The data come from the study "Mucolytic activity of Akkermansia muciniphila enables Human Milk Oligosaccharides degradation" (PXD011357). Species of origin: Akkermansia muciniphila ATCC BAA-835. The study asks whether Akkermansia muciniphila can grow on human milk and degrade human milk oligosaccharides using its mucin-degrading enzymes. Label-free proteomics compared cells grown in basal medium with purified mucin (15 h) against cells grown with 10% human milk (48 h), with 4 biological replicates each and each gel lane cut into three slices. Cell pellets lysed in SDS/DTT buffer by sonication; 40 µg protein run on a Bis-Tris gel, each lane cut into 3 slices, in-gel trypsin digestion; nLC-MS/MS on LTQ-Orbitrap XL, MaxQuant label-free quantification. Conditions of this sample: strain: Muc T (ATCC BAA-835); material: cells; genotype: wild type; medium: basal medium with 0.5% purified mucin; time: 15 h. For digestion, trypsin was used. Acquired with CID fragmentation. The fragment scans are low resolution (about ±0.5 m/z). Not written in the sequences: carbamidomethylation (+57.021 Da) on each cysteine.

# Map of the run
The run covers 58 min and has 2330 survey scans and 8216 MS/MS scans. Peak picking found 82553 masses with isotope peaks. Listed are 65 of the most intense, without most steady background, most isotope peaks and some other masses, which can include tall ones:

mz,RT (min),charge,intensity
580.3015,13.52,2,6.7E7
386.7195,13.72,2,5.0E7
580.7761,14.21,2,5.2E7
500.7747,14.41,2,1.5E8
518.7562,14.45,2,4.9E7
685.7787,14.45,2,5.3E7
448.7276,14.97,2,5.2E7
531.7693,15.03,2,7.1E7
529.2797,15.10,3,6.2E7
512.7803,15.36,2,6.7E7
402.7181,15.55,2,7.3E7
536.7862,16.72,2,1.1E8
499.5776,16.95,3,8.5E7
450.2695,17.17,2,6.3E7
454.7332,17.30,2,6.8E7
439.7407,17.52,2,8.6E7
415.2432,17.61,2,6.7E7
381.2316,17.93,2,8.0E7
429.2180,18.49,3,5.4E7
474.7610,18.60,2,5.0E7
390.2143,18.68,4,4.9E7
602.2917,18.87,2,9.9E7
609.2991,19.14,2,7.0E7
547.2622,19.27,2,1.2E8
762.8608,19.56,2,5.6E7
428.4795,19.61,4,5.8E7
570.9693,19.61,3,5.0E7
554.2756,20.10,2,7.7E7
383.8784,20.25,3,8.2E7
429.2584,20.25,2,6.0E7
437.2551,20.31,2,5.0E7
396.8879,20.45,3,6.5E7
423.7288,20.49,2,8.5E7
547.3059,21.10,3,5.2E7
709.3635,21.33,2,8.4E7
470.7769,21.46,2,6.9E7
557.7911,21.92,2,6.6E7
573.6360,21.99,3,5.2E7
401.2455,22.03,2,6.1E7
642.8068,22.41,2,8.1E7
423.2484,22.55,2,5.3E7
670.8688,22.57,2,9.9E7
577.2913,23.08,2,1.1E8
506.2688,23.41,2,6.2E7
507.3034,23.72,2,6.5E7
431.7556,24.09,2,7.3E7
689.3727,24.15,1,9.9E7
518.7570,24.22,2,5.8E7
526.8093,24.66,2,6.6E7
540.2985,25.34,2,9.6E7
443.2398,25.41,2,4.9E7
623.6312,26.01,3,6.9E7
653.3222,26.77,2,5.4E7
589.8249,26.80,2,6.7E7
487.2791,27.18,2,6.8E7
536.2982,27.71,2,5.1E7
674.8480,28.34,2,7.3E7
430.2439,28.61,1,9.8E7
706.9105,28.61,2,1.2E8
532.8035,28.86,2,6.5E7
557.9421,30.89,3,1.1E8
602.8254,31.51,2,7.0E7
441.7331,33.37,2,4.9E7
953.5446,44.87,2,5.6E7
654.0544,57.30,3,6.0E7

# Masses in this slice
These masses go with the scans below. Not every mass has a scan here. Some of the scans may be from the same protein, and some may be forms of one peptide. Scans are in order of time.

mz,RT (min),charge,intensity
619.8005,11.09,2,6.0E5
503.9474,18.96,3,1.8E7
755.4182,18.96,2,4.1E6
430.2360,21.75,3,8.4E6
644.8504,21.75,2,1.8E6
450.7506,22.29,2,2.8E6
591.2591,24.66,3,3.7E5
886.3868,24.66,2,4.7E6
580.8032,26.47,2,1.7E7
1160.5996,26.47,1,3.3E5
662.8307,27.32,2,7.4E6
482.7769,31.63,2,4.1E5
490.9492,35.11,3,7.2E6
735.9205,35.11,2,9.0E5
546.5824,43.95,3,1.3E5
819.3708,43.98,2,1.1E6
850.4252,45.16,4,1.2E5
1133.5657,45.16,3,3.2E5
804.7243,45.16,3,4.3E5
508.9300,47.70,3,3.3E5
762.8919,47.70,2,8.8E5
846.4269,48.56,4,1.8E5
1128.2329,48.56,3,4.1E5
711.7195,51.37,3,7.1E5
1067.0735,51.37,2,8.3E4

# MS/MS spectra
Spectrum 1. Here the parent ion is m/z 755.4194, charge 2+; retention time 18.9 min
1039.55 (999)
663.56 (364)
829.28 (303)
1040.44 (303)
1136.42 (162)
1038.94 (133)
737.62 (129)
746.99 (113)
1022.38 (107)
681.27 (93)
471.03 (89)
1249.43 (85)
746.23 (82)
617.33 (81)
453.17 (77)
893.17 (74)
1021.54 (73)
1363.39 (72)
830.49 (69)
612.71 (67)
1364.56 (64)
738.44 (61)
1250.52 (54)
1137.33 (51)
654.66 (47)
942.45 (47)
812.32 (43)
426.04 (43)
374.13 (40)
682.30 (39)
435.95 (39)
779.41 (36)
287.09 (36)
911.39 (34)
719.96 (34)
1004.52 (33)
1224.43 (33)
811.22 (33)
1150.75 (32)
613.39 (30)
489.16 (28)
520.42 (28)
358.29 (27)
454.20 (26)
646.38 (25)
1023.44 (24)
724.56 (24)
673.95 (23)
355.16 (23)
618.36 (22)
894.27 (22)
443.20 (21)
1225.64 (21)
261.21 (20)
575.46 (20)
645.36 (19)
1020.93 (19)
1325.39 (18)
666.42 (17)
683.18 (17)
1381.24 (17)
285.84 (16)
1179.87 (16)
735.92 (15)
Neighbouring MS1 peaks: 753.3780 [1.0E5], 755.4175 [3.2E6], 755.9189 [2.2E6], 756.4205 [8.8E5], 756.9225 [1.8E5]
Best candidate: ALTGQPLPDKDLNK (99%)
Labelled peaks: {"y3": 374.13, "a5": 443.20, "b5-H2O": 453.17, "b5": 471.03, "y4": 489.16, "y11^2+": 612.71, "y5": 617.33, "y5 isotope": 618.36, "y12^2+": 663.56, "b7": 681.27, "b7 isotope": 682.30, "y13^2+": 719.96, "precursor-H2O^2+": 746.23, "y7-H2O": 811.22, "y7-NH3": 812.32, "y7": 829.28, "b9": 893.17, "b9 isotope": 894.27, "y8": 942.45, "b10-NH3": 1004.52, "y9-NH3": 1022.38, "y9-NH3 isotope": 1023.44, "y9": 1039.55, "y9 isotope": 1040.44, "b11": 1136.42, "b11 isotope": 1137.33, "y11": 1224.43, "b12": 1249.43, "b12 isotope": 1250.52, "b13": 1363.39, "b13 isotope": 1364.56}

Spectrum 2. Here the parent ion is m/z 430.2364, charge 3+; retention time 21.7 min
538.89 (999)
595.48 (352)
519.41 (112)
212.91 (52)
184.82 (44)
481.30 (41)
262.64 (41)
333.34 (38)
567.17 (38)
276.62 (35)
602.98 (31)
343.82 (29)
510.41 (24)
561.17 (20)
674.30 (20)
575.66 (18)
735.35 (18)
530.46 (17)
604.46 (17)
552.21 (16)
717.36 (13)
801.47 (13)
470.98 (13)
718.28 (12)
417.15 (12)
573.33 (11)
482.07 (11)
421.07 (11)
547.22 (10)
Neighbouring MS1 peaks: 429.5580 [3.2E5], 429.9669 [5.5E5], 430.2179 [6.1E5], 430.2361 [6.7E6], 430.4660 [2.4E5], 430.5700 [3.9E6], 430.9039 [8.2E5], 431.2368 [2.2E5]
Best candidate: VLDCDIANLKK (99%)
Labelled peaks: {"b2": 212.91, "y6^2+": 343.82, "y8^2+": 481.30, "y9^2+": 538.89, "y10^2+": 595.48, "b5": 602.98}

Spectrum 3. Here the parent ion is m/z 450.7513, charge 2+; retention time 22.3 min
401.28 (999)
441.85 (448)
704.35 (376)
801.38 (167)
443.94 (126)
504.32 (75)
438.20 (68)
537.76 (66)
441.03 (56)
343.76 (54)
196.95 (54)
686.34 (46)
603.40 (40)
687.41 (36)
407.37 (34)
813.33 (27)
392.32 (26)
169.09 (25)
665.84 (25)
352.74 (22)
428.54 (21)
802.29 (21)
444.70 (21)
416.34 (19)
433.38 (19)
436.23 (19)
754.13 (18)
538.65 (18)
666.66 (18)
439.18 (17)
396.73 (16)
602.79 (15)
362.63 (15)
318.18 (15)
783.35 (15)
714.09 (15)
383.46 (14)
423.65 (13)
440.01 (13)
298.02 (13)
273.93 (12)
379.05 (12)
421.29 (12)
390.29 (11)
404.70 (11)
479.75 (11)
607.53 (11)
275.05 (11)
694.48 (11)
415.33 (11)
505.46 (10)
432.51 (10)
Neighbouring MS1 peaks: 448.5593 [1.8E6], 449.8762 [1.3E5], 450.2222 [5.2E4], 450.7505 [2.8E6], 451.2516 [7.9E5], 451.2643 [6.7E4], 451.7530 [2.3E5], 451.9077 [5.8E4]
Best candidate: VPTVNGWK (99%)
Labelled peaks: {"a2": 169.09, "b2": 196.95, "y6^2+": 352.74, "y7^2+": 401.28, "precursor-H2O^2+": 441.85, "y4": 504.32, "y4 isotope": 505.46, "y5": 603.40, "y6-H2O": 686.34, "y6": 704.35, "y7": 801.38, "y7 isotope": 802.29}

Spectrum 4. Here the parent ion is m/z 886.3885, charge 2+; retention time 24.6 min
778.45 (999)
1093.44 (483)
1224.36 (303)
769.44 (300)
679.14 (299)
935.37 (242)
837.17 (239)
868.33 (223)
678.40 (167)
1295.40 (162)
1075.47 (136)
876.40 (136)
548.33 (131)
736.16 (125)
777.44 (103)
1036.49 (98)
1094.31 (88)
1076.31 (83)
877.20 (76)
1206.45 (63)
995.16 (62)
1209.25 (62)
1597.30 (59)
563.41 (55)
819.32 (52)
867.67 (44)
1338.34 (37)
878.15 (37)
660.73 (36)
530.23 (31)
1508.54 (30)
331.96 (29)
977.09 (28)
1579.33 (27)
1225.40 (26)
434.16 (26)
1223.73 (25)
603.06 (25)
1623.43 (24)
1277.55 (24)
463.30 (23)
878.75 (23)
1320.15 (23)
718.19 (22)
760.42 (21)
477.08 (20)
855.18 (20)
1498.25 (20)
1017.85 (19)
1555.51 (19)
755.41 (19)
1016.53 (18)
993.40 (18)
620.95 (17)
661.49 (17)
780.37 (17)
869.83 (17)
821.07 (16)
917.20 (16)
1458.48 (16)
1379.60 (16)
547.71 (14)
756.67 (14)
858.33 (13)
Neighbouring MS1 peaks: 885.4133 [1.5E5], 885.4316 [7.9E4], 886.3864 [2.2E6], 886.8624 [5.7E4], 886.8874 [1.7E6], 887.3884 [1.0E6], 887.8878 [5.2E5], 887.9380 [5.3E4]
Best candidate: TDPYAMGTGTVDECVR (99%)
Labelled peaks: {"y3": 434.16, "b4": 477.08, "b5-H2O": 530.23, "b5": 548.33, "y5": 678.40, "b6": 679.14, "b7-H2O": 718.19, "b7": 736.16, "y14-H2O^2+": 769.44, "y6": 777.44, "y14^2+": 778.45, "b8-H2O": 819.32, "b8": 837.17, "b9-H2O": 876.40, "y8": 935.37, "b10-H2O": 977.09, "b10": 995.16, "y9": 1036.49, "y10-H2O": 1075.47, "y10": 1093.44, "y11-H2O": 1206.45, "b12": 1209.25, "y11": 1224.36, "y11 isotope": 1225.40, "y12-H2O": 1277.55, "y12": 1295.40, "b13": 1338.34, "b15-H2O": 1579.33}

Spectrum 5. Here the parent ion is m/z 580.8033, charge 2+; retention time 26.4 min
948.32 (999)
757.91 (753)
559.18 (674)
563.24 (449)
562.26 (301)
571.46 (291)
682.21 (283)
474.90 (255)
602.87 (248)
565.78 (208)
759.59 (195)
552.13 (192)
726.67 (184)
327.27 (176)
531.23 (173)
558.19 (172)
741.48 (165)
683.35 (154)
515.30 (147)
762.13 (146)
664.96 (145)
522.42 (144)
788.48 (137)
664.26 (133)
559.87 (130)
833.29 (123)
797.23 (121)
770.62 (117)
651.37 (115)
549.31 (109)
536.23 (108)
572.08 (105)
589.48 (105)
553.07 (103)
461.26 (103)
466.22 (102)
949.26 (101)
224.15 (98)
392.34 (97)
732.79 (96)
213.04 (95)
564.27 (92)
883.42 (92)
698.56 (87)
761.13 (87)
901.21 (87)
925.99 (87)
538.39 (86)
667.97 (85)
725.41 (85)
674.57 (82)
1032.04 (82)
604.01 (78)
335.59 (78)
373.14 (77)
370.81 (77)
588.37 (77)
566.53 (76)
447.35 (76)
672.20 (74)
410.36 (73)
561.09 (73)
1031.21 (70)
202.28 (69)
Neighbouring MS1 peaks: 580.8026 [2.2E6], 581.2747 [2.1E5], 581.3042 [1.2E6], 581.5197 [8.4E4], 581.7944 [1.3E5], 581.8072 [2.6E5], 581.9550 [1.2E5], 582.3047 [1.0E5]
Best candidate: VLDCDIANLK (95%)
Labelled peaks: {"b2": 213.04, "y9^2+": 531.23, "y5": 558.19, "y7": 833.29, "b8": 901.21, "y8": 948.32, "y8 isotope": 949.26}

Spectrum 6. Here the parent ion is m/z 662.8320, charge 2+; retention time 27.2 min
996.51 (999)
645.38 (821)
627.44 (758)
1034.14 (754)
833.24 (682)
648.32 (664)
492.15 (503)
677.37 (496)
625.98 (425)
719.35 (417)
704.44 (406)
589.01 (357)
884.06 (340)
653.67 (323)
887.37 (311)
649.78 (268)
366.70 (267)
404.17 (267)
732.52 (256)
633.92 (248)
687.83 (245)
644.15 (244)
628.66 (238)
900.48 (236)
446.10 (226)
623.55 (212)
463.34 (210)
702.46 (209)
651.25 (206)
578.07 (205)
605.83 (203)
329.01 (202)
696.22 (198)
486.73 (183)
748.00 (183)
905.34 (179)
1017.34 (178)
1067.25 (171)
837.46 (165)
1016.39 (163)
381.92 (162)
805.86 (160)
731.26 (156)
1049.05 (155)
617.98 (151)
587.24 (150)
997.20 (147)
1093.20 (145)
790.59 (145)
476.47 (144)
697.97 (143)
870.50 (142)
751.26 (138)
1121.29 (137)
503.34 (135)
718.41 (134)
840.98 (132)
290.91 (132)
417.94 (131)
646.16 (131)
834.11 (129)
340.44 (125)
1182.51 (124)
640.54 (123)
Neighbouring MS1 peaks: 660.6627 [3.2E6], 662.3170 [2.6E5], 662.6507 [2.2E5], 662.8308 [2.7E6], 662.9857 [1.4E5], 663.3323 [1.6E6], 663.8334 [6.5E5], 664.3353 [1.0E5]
Best candidate: AADAYNAPFISGK (99%)
Labelled peaks: {"b4": 329.01, "y4": 404.17, "b5": 492.15, "y12^2+": 627.44, "y6": 648.32, "precursor-H2O^2+": 653.67, "b7": 677.37, "y7": 719.35, "y8": 833.24, "y8 isotope": 834.11, "y9": 996.51, "b10-H2O": 1016.39, "b10-NH3": 1017.34, "y11": 1182.51}

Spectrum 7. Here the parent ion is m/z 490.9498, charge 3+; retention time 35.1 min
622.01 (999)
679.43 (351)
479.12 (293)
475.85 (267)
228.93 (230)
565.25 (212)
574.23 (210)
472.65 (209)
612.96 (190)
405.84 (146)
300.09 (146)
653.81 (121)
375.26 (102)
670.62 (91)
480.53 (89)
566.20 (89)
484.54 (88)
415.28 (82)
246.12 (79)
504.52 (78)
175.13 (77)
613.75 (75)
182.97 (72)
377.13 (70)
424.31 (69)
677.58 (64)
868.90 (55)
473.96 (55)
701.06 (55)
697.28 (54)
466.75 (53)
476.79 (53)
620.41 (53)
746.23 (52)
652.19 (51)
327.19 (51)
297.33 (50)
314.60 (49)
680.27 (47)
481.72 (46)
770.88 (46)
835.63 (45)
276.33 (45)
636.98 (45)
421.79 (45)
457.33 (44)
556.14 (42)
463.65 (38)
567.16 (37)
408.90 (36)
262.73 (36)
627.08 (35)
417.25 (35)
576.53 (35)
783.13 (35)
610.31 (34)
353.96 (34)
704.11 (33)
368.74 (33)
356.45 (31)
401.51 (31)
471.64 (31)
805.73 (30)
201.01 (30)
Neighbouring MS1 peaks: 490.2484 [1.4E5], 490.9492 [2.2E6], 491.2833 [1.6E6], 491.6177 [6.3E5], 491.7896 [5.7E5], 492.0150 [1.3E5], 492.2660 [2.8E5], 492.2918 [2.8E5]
Best candidate: LDLTKVPTVNGWK (95%)
Labelled peaks: {"y7^2+": 401.51, "y11^3+ or a4": 415.28, "b9^2+": 484.54, "y4": 504.52, "y10^2+": 565.25, "y11^2+": 622.01, "b6": 670.62, "y12^2+": 679.43}

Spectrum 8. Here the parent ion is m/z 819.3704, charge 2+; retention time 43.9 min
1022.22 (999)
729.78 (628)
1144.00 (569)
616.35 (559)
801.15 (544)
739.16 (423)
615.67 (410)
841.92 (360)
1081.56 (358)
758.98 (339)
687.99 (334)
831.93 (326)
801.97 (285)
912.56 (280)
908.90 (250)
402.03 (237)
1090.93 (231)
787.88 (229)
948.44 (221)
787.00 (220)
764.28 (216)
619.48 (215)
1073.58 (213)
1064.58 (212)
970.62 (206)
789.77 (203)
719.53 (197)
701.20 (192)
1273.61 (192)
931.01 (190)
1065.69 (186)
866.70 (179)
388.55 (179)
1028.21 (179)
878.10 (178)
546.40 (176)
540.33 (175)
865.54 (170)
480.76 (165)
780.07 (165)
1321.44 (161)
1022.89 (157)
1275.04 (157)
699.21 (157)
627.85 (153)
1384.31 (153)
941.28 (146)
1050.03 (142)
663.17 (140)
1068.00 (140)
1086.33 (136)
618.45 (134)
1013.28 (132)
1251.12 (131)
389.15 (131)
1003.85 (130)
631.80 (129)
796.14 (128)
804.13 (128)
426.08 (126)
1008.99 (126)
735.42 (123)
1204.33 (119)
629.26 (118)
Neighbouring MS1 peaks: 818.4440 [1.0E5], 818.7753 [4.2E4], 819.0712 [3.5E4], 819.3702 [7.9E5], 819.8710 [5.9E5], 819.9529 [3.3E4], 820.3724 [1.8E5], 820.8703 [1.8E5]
Best candidate: CMAMACAILPEWGK (90%)
Labelled peaks: {"y5": 616.35, "b7": 796.14, "b9": 1022.22, "y9": 1073.58}

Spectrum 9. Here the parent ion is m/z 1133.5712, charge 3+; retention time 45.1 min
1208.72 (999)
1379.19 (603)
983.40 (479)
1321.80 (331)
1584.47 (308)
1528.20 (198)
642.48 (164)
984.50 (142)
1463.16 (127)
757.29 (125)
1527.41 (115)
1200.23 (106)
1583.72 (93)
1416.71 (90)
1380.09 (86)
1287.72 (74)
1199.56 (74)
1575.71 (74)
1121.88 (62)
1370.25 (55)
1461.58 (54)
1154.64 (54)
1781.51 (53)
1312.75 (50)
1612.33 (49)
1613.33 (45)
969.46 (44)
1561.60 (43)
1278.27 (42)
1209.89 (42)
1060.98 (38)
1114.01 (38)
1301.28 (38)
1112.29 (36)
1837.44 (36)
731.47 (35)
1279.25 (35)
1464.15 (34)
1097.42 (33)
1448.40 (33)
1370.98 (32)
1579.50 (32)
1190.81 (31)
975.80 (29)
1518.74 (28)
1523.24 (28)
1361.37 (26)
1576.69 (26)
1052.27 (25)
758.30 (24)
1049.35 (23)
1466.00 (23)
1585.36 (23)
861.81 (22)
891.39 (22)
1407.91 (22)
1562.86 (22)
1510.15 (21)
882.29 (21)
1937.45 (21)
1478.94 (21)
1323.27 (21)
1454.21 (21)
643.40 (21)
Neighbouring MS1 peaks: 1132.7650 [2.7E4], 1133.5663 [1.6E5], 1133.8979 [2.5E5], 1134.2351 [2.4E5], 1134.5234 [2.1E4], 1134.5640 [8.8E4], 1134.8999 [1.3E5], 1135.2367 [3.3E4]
Best candidate: QLILVGSNPDKIGLLDNFCM(+15.99)GNPEDPAELGR (90%)
Labelled peaks: {"y6": 642.48, "y6 isotope": 643.40, "y13^2+": 731.47, "y7": 757.29, "y7 isotope": 758.30, "y15^2+": 861.81, "b18^2+": 969.46, "y17^2+": 975.80, "y9": 983.40, "y9 isotope": 984.50, "y19^2+": 1060.98, "y10": 1097.42, "y11": 1154.64, "b22^2+": 1208.72, "y23^2+": 1287.72, "b24^2+": 1321.80, "b25^2+": 1379.19, "y26^2+": 1416.71, "y13": 1461.58, "b27^2+": 1463.16, "b28^2+": 1528.20, "y29^2+": 1579.50, "b29^2+": 1584.47}

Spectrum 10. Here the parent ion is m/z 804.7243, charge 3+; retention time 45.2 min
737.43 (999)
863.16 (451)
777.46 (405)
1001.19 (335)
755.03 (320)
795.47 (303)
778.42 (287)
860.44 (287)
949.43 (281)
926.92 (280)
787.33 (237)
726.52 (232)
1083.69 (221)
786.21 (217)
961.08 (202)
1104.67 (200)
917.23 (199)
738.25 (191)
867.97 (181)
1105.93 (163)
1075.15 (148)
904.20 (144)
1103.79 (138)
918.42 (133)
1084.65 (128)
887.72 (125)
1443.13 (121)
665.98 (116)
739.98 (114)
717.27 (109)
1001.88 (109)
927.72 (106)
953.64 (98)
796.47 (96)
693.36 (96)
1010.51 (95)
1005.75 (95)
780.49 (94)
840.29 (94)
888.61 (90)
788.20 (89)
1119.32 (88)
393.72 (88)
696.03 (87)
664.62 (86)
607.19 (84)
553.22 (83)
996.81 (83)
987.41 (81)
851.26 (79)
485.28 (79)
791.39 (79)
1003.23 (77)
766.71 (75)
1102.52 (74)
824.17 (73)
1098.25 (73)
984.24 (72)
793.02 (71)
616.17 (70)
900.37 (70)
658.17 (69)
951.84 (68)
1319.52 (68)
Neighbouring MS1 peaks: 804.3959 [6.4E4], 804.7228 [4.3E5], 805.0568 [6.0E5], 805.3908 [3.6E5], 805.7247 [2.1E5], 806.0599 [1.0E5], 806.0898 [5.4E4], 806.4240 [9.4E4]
Best candidate: SNSLLYLIGHTEDEM(+15.99)GGSVFAR (99%)
Labelled peaks: {"y9^2+": 485.28, "y11^2+": 607.19, "y12^2+": 658.17, "b12^2+": 664.62, "y7": 693.36, "y13^2+": 726.52, "y20^3+": 737.43, "y14^2+": 755.03, "b7": 791.39, "y8": 840.29, "b15-H2O^2+": 851.26, "b15^2+": 860.44, "y16^2+": 867.97, "b8": 904.20, "b17^2+": 917.23, "y17^2+": 949.43, "b18-H2O^2+": 951.84, "b18^2+ or b9": 961.08, "b19-H2O^2+": 1001.19, "y18^2+": 1005.75, "b19^2+": 1010.51, "b20^2+": 1083.69, "b10": 1098.25, "y20^2+": 1105.93, "b21^2+": 1119.32}

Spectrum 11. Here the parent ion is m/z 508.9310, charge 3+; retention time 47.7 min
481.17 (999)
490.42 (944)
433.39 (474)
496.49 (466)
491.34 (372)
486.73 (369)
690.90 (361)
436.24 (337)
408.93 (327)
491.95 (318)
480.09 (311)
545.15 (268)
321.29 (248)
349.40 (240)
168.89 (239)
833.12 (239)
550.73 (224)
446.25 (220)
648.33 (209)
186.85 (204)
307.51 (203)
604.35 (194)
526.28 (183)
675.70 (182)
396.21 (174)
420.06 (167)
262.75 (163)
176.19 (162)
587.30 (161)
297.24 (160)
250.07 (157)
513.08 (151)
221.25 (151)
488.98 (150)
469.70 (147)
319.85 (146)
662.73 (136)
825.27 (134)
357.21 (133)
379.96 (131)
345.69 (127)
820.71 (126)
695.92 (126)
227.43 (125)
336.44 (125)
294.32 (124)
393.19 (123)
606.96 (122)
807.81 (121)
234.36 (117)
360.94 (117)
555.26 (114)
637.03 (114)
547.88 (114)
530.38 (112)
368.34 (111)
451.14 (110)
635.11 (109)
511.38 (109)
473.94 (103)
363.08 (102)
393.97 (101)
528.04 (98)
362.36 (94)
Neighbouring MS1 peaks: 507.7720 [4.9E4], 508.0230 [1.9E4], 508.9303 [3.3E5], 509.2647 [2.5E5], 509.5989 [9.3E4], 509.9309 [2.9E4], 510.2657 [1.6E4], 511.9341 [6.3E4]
Best candidate: SLETVMGDFAIVSR (90%)
Labelled peaks: {"b10^2+": 526.28, "b5": 530.38, "y5": 545.15, "y10^2+": 547.88}

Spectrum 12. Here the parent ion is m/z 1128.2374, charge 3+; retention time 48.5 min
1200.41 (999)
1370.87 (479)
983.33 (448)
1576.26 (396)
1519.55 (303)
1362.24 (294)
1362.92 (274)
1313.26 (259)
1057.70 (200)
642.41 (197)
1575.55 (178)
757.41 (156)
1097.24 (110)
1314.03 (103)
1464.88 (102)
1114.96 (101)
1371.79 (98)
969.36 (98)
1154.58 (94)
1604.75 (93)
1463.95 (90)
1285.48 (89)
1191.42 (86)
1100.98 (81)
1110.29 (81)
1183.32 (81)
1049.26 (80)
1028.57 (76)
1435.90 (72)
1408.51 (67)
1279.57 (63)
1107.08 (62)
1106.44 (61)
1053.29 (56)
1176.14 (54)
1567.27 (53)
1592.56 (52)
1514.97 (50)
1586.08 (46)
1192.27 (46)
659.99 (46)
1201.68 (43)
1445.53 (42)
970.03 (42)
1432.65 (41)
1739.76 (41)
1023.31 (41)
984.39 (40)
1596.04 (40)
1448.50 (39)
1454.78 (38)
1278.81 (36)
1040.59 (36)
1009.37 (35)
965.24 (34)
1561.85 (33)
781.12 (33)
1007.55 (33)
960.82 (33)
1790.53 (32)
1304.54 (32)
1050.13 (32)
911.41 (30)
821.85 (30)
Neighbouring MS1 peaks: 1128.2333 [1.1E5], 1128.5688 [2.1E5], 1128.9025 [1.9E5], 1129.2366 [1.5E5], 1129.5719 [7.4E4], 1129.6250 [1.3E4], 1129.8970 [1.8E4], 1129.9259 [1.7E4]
Compared with scan 9, the neutral mass is about 16.00 Da lighter. The peaks in common include scan 9's b18^2+, y6, y7, y9, y10 and y11. Moved by the same mass, divided by the ion's charge: that scan's b22^2+ to 1200.41, b25^2+ to 1370.87, b29^2+ to 1576.26, y13 to 1445.53, y19^2+ to 1053.29.
Best candidate: QLILVGSNPDKIGLLDNFCMGNPEDPAELGR (99%)
Labelled peaks: {"y6": 642.41, "y7": 757.41, "y16^2+": 911.41, "b18^2+": 969.36, "y9": 983.33, "y9 isotope": 984.39, "b19-H2O^2+": 1040.59, "y19^2+": 1053.29, "y10": 1097.24, "y20-NH3^2+ or y20-H2O^2+": 1100.98, "b20^2+": 1114.96, "y11": 1154.58, "b22^2+": 1200.41, "b12": 1278.81, "y23^2+": 1279.57, "y12": 1285.48, "b25-H2O^2+": 1362.24, "b25^2+": 1370.87, "y13": 1445.53, "y28^2+": 1514.97, "b28^2+": 1519.55, "b15": 1561.85, "b29-H2O^2+": 1567.27, "y14-NH3": 1575.55, "b29^2+": 1576.26, "y14": 1592.56, "b30^2+": 1604.75}

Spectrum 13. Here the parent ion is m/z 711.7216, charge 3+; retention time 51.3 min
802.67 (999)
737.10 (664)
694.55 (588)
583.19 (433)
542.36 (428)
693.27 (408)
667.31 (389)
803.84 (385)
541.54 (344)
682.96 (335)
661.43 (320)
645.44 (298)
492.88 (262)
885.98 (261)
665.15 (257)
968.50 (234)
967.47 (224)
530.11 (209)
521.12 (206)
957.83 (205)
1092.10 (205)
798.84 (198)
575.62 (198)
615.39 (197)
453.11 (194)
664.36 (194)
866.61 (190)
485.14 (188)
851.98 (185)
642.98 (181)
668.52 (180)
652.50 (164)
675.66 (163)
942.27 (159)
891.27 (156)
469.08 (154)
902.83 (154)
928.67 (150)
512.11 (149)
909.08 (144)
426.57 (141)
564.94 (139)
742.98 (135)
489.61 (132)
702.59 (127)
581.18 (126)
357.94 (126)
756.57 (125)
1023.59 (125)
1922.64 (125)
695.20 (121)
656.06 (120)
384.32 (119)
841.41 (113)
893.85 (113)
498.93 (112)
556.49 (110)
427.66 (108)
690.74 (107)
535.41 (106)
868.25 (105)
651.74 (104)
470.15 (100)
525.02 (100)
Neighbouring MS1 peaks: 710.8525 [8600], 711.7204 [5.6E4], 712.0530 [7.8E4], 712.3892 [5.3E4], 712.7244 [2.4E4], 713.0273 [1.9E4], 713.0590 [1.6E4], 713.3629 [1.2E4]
Best candidate: SLETVMGDFAIVSREPIIR (99%)
Labelled peaks: {"y3-NH3": 384.32, "b5": 530.11, "y14^3+": 535.41, "y9^2+": 541.54, "b11^2+": 583.19, "b6": 661.43, "b13^2+": 675.66, "y18^3+": 682.96, "y13^2+": 737.10, "y14^2+": 802.67, "y15^2+": 851.98, "y16^2+": 902.83, "y17^2+": 967.47, "y18^2+": 1023.59}

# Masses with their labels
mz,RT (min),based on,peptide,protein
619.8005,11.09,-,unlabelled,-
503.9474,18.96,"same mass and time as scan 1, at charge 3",ALTGQPLPDKDLNK,purL
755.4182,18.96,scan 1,ALTGQPLPDKDLNK,purL
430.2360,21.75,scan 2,VLDCDIANLKK,purL
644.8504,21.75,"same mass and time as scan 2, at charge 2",VLDCDIANLKK,purL
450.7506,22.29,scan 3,VPTVNGWK,purL
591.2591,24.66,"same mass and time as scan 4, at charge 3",TDPYAMGTGTVDECVR,purL
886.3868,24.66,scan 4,TDPYAMGTGTVDECVR,purL
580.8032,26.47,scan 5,VLDCDIANLK,purL
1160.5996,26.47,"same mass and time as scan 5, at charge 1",VLDCDIANLK,purL
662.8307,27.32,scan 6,AADAYNAPFISGK,purL
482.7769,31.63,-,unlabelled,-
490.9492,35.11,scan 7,LDLTKVPTVNGWK,purL
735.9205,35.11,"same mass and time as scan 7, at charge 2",LDLTKVPTVNGWK,purL
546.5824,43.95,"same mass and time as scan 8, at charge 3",CMAMACAILPEWGK,purL
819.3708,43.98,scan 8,CMAMACAILPEWGK,purL
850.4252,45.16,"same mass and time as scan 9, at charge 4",QLILVGSNPDKIGLLDNFCM(+15.99)GNPEDPAELGR,purL
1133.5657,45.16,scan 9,QLILVGSNPDKIGLLDNFCM(+15.99)GNPEDPAELGR,purL
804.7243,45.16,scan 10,SNSLLYLIGHTEDEM(+15.99)GGSVFAR,purL
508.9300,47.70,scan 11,SLETVMGDFAIVSR,purL
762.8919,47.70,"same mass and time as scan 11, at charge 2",SLETVMGDFAIVSR,purL
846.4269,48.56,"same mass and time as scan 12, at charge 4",QLILVGSNPDKIGLLDNFCMGNPEDPAELGR,purL
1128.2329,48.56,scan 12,QLILVGSNPDKIGLLDNFCMGNPEDPAELGR,purL
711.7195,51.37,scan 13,SLETVMGDFAIVSREPIIR,purL
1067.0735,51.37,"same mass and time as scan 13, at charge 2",SLETVMGDFAIVSREPIIR,purL

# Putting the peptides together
- Scans 1, 2, 3, 4, 5, 6, 7, 8, 9, 10, 11, 12 and 13: 12 peptides of Phosphoribosylformylglycinamidine synthase subunit PurL (purL, B2UP02). These scans cover residues 435-467, 504-564, 575-587, 629-650, 711-723 and 780-790 of its 800 residues.